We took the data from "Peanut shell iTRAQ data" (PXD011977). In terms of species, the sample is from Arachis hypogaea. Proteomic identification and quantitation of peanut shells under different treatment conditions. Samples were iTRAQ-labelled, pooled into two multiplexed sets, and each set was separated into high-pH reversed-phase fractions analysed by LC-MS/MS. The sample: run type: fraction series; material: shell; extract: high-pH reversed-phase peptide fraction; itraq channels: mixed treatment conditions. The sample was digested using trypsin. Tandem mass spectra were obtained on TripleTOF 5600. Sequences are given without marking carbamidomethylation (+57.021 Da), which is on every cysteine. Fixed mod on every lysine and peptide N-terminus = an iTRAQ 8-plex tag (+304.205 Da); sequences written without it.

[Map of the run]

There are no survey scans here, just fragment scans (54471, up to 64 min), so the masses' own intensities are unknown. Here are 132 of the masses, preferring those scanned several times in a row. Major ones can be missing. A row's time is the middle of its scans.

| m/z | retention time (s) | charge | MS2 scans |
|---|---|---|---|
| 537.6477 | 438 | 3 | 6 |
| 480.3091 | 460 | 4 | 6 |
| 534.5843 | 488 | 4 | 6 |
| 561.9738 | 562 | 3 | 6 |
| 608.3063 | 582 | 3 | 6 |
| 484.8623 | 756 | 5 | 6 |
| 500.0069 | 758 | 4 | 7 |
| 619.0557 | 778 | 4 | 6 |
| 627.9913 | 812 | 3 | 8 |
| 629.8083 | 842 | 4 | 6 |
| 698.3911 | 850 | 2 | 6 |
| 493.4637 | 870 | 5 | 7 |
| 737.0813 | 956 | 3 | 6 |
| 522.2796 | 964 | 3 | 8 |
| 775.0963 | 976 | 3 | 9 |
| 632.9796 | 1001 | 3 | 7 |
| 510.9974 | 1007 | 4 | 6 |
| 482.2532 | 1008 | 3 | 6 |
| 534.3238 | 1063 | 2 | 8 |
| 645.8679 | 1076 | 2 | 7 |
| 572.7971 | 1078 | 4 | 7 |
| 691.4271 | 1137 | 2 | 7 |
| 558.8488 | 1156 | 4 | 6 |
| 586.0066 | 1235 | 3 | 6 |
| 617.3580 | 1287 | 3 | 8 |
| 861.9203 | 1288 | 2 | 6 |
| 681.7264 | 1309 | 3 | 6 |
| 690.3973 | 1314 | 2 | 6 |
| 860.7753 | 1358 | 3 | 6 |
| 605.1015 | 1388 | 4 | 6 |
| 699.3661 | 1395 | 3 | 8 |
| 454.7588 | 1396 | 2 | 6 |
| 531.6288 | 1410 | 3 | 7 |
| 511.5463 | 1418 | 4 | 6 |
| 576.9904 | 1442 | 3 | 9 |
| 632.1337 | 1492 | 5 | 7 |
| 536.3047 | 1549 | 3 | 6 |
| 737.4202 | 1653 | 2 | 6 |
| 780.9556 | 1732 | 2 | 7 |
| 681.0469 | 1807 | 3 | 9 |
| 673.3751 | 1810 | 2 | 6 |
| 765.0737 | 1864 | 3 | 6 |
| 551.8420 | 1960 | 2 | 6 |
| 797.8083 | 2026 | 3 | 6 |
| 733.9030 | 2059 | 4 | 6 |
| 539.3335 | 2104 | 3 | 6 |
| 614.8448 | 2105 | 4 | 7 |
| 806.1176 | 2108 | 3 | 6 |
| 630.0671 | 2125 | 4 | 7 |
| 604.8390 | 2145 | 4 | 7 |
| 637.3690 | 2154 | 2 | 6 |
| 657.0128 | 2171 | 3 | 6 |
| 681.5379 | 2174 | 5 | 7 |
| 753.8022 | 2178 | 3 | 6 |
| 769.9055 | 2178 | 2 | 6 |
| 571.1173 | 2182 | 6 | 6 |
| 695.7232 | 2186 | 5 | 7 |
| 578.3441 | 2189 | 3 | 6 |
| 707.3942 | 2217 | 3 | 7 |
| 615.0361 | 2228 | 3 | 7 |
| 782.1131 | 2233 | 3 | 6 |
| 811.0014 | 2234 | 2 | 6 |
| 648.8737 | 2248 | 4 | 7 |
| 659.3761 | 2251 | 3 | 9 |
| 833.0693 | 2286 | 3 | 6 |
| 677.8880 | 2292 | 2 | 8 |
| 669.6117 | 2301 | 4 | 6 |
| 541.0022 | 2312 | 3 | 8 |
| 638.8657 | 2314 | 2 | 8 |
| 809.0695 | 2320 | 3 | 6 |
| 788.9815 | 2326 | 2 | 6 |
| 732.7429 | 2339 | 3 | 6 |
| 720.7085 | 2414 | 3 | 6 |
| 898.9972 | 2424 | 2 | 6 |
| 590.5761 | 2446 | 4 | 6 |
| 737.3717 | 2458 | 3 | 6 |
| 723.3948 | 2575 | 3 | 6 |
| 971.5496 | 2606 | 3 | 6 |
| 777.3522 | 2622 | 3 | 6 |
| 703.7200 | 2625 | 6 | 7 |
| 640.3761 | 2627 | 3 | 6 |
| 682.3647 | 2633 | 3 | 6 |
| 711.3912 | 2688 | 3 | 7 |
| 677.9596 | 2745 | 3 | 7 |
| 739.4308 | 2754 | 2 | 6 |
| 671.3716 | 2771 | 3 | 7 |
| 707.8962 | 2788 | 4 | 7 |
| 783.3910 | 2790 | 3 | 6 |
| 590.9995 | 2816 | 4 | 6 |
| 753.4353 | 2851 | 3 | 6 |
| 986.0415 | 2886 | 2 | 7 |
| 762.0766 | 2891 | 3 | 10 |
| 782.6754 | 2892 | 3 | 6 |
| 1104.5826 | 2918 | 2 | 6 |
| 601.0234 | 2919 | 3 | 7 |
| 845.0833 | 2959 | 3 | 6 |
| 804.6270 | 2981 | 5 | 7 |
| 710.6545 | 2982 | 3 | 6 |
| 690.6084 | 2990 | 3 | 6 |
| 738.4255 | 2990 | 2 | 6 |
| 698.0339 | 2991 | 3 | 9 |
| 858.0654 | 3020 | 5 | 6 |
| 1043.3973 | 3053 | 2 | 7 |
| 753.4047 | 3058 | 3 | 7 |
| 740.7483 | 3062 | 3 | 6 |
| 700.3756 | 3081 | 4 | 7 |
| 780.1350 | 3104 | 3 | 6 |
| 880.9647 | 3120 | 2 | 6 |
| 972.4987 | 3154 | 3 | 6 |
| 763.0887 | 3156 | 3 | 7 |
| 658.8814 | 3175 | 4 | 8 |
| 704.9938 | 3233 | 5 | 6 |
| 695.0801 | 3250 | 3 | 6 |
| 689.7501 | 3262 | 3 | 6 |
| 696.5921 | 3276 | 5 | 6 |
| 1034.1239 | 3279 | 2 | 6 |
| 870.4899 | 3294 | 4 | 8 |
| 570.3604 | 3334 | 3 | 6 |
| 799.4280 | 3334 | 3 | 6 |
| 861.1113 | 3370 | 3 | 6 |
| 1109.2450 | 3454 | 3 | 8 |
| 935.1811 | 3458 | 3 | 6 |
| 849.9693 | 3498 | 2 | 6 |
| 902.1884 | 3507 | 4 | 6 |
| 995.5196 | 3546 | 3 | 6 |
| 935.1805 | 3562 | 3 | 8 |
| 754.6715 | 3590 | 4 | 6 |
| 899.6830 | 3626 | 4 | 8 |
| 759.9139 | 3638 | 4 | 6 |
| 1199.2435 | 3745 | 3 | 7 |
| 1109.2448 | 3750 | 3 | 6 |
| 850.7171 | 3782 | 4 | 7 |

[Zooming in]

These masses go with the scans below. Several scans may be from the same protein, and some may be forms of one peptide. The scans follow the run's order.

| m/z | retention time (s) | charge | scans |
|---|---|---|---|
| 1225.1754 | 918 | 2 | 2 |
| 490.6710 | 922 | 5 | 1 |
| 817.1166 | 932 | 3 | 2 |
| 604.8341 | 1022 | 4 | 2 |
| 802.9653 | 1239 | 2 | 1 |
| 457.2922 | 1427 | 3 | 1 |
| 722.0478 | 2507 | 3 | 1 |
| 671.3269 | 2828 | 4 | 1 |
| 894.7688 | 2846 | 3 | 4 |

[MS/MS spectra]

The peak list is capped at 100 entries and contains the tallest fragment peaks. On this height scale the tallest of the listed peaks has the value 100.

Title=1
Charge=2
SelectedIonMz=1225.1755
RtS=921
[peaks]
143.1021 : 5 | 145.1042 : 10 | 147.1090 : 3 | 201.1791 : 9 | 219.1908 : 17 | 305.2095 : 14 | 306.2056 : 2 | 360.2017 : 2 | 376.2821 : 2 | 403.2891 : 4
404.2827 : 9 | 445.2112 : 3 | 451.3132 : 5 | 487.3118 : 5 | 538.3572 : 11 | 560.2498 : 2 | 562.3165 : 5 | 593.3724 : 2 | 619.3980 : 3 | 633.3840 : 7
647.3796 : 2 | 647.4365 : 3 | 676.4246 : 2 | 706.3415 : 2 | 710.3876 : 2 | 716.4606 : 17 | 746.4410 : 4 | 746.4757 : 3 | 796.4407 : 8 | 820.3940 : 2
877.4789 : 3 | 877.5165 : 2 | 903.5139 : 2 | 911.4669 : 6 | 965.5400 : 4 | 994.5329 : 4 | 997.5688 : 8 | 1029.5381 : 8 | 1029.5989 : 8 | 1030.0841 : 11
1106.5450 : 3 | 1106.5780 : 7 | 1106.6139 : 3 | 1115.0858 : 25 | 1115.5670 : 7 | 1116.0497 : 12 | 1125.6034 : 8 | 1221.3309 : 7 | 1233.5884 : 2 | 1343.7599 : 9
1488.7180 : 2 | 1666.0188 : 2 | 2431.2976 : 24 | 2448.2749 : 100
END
Call: VTQIMNDKDEESK (prob. 99%)
Interpreted peaks:
538.3572: y2
1343.7599: y6
404.2827: b1
796.4407: y4
1106.5780: b7
633.3840: b3
911.4669: y5
487.3118: b2-18
451.3132: y1
746.4757: b4
877.5165: b5
376.2821: a1

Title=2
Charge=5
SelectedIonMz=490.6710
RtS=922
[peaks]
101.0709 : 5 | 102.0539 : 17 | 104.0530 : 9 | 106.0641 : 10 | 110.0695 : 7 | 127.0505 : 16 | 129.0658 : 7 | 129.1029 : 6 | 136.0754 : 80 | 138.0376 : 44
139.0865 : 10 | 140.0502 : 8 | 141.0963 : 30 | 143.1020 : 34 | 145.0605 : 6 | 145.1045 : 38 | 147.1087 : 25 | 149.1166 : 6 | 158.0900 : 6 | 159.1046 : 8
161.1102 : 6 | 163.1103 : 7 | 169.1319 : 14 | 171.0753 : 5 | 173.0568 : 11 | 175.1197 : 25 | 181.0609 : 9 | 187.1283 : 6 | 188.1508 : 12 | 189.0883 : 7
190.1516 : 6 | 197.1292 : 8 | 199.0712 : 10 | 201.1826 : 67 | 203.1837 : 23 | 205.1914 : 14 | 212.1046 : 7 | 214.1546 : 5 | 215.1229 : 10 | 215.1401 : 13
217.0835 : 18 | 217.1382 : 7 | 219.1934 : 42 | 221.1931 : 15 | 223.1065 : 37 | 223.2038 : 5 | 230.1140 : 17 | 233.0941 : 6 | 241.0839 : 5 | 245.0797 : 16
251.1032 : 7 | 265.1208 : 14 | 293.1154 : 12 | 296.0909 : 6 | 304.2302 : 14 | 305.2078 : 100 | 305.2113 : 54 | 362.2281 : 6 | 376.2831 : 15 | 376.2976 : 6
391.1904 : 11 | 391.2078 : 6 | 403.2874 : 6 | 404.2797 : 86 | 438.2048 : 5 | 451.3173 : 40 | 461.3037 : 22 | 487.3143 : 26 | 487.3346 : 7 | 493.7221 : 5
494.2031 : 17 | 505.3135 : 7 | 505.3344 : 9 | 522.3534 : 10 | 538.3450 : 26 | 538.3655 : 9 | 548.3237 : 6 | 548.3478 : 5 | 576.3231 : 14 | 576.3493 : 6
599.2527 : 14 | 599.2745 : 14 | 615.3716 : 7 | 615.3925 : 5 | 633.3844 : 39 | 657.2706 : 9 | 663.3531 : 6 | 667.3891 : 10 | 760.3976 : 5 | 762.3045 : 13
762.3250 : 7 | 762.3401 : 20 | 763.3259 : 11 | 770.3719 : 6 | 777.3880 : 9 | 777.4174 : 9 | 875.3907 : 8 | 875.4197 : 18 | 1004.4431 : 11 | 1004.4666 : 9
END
Same neutral mass as scan 1, at another charge and at about the same time. Recurring here: scan 1's b1, b3, y1 and y2.
Call: VTQIMNDKDEESK (prob. 98%)
Interpreted peaks:
404.2797: b1
305.2113: tag ion
451.3173: y1
633.3844: b3
538.3450: y2
487.3143: b2-18
102.0539: imm. E
376.2831: a1
667.3891: y3
104.0530: imm. M
615.3716: b3-18
101.0709: imm. Q

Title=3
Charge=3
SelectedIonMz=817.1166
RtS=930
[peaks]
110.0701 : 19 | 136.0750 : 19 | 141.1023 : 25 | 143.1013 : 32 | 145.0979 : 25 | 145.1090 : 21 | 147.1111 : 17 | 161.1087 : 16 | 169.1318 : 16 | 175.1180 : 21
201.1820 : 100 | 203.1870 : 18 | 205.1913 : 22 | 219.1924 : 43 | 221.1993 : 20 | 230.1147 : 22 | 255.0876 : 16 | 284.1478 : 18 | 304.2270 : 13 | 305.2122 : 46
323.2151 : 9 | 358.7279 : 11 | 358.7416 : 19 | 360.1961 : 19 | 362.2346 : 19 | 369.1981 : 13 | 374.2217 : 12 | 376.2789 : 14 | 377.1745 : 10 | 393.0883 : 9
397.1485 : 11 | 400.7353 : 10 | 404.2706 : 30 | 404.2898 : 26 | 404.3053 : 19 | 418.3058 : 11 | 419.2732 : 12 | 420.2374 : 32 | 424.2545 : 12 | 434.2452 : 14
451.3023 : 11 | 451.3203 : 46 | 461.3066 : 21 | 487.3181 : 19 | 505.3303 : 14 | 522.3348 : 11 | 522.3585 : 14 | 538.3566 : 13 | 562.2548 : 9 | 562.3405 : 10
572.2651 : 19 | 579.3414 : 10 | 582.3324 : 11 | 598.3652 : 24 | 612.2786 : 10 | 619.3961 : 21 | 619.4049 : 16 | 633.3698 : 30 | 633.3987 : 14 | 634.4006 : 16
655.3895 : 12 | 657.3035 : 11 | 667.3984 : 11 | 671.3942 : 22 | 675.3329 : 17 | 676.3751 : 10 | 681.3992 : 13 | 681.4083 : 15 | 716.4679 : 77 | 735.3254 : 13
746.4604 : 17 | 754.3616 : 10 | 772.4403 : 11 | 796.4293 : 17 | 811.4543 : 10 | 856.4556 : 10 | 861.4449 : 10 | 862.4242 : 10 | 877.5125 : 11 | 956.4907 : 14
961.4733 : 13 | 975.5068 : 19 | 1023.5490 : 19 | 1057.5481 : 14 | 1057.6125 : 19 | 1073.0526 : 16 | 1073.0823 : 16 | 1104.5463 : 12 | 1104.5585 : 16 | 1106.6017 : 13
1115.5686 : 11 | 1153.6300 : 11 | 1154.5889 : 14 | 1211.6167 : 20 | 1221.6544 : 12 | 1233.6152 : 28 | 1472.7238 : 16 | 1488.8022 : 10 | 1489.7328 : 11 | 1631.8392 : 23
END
The same neutral mass as scan 1, at another charge and at about the same time. Shared peaks include that scan's b3, b4, b5, b7, y1, y2 and y4.
Call: VTQIMNDKDEESK (prob. 90%)
Interpreted peaks:
305.2122: tag ion
451.3203: y1
487.3181: b2-18
1023.5490: y12^2
746.4604: b4
796.4293: y4
376.2789: a1
505.3303: b2
633.3987: b3
956.4907: b11^2
1106.6017: b7
538.3566: y2
667.3984: y3
877.5125: b5
811.4543: prec-17^3

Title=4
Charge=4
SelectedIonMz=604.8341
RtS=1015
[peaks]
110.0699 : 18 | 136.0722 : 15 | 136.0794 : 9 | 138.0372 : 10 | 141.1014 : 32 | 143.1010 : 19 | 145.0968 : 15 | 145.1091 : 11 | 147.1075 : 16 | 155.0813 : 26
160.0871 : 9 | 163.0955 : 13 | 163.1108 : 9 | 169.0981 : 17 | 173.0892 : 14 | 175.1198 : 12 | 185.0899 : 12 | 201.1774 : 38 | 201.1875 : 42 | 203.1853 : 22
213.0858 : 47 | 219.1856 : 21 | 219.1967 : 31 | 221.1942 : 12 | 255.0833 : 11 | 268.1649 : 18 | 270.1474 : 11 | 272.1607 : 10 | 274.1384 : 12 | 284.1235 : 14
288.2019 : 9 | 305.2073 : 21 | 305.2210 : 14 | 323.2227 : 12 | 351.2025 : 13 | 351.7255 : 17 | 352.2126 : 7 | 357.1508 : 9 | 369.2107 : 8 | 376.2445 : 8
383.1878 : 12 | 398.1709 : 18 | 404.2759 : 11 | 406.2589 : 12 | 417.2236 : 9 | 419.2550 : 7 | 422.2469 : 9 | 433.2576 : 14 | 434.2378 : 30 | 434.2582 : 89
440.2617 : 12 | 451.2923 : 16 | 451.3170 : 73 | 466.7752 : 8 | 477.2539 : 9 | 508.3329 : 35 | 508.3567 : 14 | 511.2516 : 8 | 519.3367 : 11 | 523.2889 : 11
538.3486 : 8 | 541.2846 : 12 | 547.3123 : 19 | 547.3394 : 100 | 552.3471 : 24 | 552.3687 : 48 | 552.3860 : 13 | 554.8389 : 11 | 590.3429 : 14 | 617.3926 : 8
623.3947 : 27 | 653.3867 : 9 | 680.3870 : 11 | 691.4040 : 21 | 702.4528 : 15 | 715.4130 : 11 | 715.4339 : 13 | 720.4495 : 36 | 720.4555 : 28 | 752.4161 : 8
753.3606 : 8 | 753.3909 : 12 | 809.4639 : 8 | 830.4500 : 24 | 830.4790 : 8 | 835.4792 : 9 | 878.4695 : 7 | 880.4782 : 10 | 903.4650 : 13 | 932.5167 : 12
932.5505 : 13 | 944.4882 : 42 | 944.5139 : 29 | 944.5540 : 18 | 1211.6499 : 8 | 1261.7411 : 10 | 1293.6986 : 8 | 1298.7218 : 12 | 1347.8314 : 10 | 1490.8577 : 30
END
Call: ELPAN(+0.98)NPGLTATPDPATK (prob. 85%); ELPANN(+0.98)PGLTATPDPATK (prob. 10%)
Interpreted peaks (first sequence):
547.3394: b2
434.2582: b1
451.3170: y1
552.3687: y2
944.4882: b6
720.4555: y4
623.3947: y3
830.4500: b5
268.1649: internal-PGL
351.7255: y4-18^2
702.4528: y4-18
284.1235: internal-PAN(+0.98)
932.5505: y6
715.4339: b4
274.1384: internal-TAT
406.2589: a1
519.3367: a2
272.1607: internal-GLT
835.4792: y5
369.2107: internal-PGLT
1211.6499: b9
466.7752: y6^2
352.2126: y4-17^2
878.4695: y15-17^2

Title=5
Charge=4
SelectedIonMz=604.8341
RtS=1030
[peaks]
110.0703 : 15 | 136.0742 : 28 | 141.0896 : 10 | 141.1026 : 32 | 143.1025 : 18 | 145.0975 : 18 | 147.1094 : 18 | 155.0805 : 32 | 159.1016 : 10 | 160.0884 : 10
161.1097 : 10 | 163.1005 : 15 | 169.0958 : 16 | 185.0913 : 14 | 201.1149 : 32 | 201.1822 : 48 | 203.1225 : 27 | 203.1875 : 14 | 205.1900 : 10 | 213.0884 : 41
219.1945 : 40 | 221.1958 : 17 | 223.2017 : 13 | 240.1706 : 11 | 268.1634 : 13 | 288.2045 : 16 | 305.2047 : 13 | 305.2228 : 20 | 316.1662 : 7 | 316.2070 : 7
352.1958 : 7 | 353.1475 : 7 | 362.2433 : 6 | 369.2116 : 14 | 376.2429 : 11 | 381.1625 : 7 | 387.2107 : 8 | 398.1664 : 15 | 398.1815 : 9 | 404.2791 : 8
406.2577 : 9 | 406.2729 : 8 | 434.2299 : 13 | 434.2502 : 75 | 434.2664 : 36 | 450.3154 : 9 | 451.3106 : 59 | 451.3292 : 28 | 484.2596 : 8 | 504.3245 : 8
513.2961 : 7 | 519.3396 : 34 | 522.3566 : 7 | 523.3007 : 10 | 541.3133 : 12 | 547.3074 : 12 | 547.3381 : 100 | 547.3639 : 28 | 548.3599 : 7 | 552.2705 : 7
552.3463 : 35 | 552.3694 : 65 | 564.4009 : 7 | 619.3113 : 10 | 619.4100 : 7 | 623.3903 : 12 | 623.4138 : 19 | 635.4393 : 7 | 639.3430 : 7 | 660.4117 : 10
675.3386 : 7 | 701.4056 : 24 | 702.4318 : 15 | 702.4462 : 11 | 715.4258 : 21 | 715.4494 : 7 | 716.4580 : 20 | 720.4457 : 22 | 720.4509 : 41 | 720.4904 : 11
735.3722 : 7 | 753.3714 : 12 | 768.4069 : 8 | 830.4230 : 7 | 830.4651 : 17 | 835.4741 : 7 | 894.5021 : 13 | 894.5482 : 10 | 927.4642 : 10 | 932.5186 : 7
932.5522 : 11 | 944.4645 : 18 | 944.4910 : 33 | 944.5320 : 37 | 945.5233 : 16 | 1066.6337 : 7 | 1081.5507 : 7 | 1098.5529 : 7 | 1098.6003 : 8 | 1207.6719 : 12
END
Same precursor as scan 4 and at about the same time. The peaks in common include that scan's b4, b5, b6, y1, y2, y4, y5 and y6.
Call: ELPAN(+0.98)NPGLTATPDPATK (prob. 75%); ELPANN(+0.98)PGLTATPDPATK (prob. 20%)
Interpreted peaks (first sequence):
547.3381: b2
434.2502: b1
552.3694: y2
451.3106: y1
720.4509: y4
519.3396: a2
944.4910: b6
715.4258: b4
623.4138: y3
830.4651: b5
398.1664: internal-PAN(+0.98)N
369.2116: internal-PGLT
268.1634: internal-PGL
932.5522: y6
702.4462: y4-18
927.4642: b6-17
406.2577: a1
835.4741: y5
1081.5507: b8-17
1098.5529: b8

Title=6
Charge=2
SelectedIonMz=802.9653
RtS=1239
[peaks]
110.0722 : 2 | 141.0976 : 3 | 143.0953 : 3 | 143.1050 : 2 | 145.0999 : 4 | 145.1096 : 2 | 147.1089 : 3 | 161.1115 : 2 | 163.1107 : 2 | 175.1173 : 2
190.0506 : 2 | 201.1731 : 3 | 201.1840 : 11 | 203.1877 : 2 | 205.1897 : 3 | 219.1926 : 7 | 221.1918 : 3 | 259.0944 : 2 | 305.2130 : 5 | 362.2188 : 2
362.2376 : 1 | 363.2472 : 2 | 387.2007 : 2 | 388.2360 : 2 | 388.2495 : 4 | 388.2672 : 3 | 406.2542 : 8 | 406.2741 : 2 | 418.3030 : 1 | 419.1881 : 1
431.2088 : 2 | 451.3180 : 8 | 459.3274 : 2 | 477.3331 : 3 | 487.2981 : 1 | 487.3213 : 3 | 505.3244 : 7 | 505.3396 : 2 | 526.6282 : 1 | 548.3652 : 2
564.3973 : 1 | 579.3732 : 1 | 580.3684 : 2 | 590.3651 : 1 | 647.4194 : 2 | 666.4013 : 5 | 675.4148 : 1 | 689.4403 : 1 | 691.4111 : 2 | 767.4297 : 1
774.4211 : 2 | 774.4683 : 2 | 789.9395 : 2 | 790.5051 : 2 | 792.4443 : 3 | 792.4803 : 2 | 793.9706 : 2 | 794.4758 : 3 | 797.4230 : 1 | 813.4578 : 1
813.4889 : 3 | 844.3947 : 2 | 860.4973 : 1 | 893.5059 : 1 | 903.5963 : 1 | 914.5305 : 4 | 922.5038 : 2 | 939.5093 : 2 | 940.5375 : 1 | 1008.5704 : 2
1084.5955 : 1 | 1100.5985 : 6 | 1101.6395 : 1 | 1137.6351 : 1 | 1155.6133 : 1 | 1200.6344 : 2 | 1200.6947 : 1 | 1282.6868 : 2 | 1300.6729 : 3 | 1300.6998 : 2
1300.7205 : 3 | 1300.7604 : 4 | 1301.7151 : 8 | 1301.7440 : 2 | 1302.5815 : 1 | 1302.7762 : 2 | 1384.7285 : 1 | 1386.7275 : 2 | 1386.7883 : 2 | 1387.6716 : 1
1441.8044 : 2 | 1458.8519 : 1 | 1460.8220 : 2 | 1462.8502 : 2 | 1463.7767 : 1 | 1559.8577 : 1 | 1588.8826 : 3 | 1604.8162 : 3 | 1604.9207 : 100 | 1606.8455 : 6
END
Call: TVWTFSQK (prob. 99%)
Interpreted peaks:
1604.9207: prec
451.3180: y1
406.2542: b1
505.3244: b2
1100.5985: y6
305.2130: tag ion
666.4013: y3
914.5305: y5
487.3213: b2-18
813.4889: y4
477.3331: a2
792.4443: b4
939.5093: b5
691.4111: b3
793.9706: prec-18^2
579.3732: y2

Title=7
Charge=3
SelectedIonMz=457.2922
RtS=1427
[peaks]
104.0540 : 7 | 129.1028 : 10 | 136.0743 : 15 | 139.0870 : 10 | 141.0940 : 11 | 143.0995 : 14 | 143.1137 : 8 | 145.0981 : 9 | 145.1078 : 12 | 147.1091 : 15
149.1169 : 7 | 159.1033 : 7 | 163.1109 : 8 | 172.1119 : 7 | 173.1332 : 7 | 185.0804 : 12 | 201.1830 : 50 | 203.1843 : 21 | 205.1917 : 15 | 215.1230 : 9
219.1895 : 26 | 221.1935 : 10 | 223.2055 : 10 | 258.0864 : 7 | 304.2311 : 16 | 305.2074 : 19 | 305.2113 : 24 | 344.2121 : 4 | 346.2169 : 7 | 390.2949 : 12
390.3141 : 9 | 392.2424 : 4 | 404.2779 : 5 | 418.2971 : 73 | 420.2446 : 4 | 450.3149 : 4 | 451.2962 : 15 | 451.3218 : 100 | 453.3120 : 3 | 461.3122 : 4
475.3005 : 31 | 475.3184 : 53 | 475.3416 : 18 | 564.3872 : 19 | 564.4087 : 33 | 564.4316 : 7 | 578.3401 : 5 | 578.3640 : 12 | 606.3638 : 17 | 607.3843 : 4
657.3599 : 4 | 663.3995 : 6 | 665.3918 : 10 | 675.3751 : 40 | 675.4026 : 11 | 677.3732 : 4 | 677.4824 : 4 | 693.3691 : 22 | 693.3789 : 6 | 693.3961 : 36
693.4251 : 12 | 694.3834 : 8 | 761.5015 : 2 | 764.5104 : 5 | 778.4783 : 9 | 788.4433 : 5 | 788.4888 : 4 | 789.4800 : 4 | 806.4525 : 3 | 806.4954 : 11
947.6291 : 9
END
Call: LGMSLLK (prob. 55%); IGMSILK (prob. 30%)
Interpreted peaks (first sequence):
451.3218: y1
418.2971: b1
475.3184: b2
675.3751: b4-18
693.3961: b4
564.4087: y2
305.2113: tag ion
606.3638: b3
451.2962: prec-18^3
390.2949: a1
578.3640: a3
104.0540: imm. M
764.5104: y4
677.4824: y3

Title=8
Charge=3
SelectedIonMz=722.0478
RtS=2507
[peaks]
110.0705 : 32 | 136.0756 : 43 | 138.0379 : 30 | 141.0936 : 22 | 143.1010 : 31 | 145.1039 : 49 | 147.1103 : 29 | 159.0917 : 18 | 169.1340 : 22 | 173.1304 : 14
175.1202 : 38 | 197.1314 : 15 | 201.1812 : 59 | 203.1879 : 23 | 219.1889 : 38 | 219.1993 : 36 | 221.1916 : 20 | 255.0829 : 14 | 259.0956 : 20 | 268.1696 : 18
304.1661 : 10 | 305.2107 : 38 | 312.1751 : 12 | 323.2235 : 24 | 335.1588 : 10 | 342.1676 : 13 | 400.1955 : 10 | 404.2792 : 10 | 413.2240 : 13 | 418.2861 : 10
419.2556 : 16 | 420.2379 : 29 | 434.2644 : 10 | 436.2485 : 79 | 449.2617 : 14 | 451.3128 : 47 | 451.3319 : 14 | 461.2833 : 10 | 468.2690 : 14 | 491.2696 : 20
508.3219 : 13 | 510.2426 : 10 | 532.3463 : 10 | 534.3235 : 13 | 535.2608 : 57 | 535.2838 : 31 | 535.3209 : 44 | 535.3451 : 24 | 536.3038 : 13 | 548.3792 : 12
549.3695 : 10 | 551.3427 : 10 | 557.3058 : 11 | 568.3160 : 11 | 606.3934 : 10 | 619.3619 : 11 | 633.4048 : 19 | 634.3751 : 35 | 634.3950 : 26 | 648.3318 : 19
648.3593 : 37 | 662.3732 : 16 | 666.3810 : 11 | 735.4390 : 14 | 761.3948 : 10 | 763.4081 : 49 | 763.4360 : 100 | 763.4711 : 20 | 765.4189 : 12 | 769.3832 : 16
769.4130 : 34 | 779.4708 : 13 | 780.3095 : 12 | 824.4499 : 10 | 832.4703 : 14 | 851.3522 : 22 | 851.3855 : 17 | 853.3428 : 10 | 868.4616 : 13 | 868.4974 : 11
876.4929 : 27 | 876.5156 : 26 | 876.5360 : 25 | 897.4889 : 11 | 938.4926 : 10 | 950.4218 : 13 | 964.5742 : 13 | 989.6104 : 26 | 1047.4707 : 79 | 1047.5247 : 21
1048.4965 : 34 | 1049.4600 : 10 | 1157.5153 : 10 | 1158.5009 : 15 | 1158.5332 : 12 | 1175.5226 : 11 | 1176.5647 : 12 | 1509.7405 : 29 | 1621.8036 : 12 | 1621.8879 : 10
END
Call: MVVELIQPVACEQGMR (prob. 99%)
Interpreted peaks:
763.4360: b4
436.2485: b1
1047.4707: y9
535.3209: b2
305.2107: tag ion
175.1202: y1
634.3950: b3
989.6104: b6
876.5156: b5
851.3522: y7
1158.5009: y10-17
735.4390: a4
950.4218: y8
780.3095: y6
1175.5226: y10
606.3934: a3
1157.5153: y10-18

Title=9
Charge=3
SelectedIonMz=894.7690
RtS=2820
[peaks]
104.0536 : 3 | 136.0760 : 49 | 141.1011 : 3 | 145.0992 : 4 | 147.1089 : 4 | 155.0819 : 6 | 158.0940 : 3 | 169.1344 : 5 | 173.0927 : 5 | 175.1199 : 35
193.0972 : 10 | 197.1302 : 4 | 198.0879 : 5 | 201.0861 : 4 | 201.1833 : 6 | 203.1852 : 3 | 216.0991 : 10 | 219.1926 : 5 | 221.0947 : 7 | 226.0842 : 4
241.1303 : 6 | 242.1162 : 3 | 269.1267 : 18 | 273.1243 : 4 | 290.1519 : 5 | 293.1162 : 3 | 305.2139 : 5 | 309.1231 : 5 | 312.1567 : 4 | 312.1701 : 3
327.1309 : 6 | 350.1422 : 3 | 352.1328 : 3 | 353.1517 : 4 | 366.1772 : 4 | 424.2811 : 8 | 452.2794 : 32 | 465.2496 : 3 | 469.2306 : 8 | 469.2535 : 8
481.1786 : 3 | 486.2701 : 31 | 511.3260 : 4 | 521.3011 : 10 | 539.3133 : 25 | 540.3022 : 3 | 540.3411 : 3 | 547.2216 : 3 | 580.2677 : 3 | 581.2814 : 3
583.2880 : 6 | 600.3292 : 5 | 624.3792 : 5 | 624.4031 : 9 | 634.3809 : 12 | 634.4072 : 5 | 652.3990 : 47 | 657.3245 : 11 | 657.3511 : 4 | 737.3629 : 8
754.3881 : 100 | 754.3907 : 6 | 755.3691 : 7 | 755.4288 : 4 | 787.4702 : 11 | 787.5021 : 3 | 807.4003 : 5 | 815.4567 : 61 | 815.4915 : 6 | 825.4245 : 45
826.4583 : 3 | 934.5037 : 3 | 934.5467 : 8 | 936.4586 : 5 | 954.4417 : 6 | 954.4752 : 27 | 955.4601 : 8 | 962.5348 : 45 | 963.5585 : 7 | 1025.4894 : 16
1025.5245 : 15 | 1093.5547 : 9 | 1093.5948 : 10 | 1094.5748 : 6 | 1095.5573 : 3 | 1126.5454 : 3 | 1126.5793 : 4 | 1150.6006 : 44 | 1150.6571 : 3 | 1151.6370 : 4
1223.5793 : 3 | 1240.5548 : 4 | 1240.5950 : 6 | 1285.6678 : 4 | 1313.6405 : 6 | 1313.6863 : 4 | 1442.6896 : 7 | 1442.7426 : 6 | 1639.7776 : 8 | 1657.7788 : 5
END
Call: FSLYFMGYENTAEAPGNPVDR (prob. 99%)
Interpreted peaks:
754.3881: y7
815.4567: b4
136.0760: imm. Y
652.3990: b3
825.4245: y8
962.5348: b5
1150.6006: b7
175.1199: y1
452.2794: b1
486.2701: y4
954.4752: y9
539.3133: b2
269.1267: internal-PGN
1025.4894: y10
634.3809: b3-18
787.4702: a4
657.3245: y6
521.3011: b2-18
216.0991: internal-NT
624.4031: a3
1093.5547: b6
469.2306: y9-17^2
1639.7776: b11-18
424.2811: a1
737.3629: y7-17
1442.6896: b9
583.2880: y5-17
1313.6405: b8
155.0819: internal-PG
1240.5950: y12
807.4003: y8-18
198.0879: internal-NT-18
169.1344: internal-PV-28
173.0927: internal-TA
936.4586: y9-18
305.2139: tag ion
1657.7788: b11
1285.6678: a8
273.1243: y2-17
201.0861: internal-AE
366.1772: internal-PGNP
511.3260: a2
312.1567: internal-PVD
197.1302: internal-PV
158.0940: y1-17
1223.5793: y12-17
352.1328: internal-MGY
104.0536: imm. M
1126.5454: y11
481.1786: internal-MGYE

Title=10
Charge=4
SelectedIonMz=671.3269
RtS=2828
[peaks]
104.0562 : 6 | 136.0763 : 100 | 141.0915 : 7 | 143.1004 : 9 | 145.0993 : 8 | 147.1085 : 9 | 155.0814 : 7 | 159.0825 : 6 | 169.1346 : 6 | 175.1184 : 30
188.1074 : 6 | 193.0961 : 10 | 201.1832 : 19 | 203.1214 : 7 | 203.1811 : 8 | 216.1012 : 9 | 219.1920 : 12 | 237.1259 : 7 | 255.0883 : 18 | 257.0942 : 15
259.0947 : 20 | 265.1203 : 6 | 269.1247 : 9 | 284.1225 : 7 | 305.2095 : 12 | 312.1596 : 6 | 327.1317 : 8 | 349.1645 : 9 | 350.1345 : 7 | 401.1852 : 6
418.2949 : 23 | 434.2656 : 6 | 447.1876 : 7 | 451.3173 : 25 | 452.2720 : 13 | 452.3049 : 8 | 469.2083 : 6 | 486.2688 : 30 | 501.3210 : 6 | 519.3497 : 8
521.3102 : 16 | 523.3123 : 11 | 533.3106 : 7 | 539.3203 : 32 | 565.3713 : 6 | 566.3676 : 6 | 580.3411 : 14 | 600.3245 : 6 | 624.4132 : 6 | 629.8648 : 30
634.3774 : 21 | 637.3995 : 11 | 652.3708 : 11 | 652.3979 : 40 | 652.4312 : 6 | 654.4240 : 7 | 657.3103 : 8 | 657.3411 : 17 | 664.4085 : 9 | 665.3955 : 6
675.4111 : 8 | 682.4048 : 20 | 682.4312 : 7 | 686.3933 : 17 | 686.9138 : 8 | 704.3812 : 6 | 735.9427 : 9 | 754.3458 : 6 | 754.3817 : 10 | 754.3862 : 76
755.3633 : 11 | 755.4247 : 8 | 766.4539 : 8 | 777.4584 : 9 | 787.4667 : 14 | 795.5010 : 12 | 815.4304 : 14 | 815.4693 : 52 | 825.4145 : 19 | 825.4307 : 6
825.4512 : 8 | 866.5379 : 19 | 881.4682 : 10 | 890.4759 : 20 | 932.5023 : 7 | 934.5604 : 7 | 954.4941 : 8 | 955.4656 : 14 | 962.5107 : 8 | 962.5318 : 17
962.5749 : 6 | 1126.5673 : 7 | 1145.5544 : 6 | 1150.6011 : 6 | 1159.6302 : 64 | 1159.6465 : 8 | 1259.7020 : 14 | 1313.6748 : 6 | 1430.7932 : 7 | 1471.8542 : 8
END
Same neutral mass as scan 9, at another charge and at about the same time. Shared peaks include that scan's b4, b5, b7, y1, y4, y7, y8 and y11.
Call: FSLYFMGYENTAEAPGNPVDR (prob. 99%)
Interpreted peaks:
136.0763: imm. Y
754.3862: y7
815.4693: b4
652.3979: b3
539.3203: b2
175.1184: y1
486.2688: y4
634.3774: b3-18
825.4145: y8
962.5318: b5
657.3411: y6
521.3102: b2-18
787.4667: a4
269.1247: internal-PGN
350.1345: internal-GYE
1126.5673: y11
104.0562: imm. M
600.3245: y5
624.4132: a3
1150.6011: b7
312.1596: internal-PVD
1313.6748: b8

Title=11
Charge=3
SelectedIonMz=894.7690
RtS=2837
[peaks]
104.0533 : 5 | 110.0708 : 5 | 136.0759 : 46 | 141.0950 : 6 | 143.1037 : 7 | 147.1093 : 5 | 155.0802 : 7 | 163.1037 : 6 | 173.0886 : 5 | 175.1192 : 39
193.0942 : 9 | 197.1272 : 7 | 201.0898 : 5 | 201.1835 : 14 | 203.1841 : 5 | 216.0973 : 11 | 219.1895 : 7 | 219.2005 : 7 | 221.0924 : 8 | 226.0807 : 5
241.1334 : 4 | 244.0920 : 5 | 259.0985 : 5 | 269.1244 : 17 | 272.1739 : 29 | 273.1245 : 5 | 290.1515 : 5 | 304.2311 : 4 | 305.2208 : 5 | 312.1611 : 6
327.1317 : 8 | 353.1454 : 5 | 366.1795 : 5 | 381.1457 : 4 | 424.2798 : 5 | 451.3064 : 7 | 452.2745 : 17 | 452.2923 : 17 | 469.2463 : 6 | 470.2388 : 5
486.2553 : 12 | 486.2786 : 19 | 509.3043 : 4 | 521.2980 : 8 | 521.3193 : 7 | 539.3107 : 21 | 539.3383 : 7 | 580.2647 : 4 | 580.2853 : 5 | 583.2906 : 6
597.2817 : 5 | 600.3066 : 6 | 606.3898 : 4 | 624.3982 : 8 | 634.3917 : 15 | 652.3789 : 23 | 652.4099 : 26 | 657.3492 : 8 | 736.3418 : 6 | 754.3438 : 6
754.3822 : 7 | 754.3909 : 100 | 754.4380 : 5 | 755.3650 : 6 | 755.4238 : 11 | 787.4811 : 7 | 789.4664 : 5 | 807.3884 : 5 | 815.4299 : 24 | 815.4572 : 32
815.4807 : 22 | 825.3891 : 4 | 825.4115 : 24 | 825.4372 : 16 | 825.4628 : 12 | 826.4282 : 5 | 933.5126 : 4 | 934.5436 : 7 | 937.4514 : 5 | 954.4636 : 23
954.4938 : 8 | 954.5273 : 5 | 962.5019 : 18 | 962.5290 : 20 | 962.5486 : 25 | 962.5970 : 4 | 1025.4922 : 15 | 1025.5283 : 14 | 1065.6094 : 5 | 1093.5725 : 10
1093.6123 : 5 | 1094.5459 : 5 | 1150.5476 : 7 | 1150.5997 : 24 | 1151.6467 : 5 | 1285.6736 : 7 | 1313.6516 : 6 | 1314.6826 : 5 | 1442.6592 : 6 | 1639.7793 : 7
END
The same precursor as scan 9 and at about the same time. The peaks in common include that scan's b6, b7, b8, y1, y7, y8, y9 and y10.
Call: FSLYFMGYENTAEAPGNPVDR (prob. 99%)
Interpreted peaks:
136.0759: imm. Y
175.1192: y1
815.4572: b4
652.4099: b3
1150.5997: b7
825.4115: y8
954.4636: y9
539.3107: b2
962.5290: b5
452.2745: b1
269.1244: internal-PGN
1025.4922: y10
634.3917: b3-18
1093.5725: b6
624.3982: a3
521.2980: b2-18
1639.7793: b11-18
754.3822: y7
1313.6516: b8
583.2906: y5-17
469.2463: y4-17
600.3066: y5
104.0533: imm. M
937.4514: y9-17
366.1795: internal-PGNP
290.1515: y2
424.2798: a1
273.1245: y2-17

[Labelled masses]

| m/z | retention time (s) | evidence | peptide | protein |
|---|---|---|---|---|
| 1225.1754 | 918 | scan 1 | VTQIMNDKDEESK | Elongation factor Tu (A0A445AB33) |
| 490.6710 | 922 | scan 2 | VTQIMNDKDEESK | Elongation factor Tu (A0A445AB33) |
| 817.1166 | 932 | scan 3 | VTQIMNDKDEESK | Elongation factor Tu (A0A445AB33) |
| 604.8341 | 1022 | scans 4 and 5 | ELPAN(+0.98)NPGLTATPDPATK (site uncertain) | Lactoylglutathione lyase (A0A445E4T5) |
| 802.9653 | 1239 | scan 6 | TVWTFSQK | Lactoylglutathione lyase (A0A445E4T5) |
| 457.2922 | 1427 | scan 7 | LGMSLLK (I or L uncertain) | Lactoylglutathione lyase (A0A445E4T5) |
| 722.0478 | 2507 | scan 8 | MVVELIQPVACEQGMR | Elongation factor Tu (A0A445AB33) |
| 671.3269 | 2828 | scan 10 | FSLYFMGYENTAEAPGNPVDR | Lactoylglutathione lyase (A0A445E4T5) |
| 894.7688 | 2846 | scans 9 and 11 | FSLYFMGYENTAEAPGNPVDR | Lactoylglutathione lyase (A0A445E4T5) |

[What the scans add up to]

- Scans 1, 2, 3 and 8: 2 peptides of Elongation factor Tu (Ahy_B03g068713, A0A445AB33). These scans cover residues 432-444 and 454-469 of its 489 residues.
- Scans 4, 5, 6, 7, 9, 10 and 11: 4 peptides of Lactoylglutathione lyase (Ahy_A03g016950, A0A445E4T5). These scans cover residues 59-76, 101-107 and 116-144 of its 242 residues.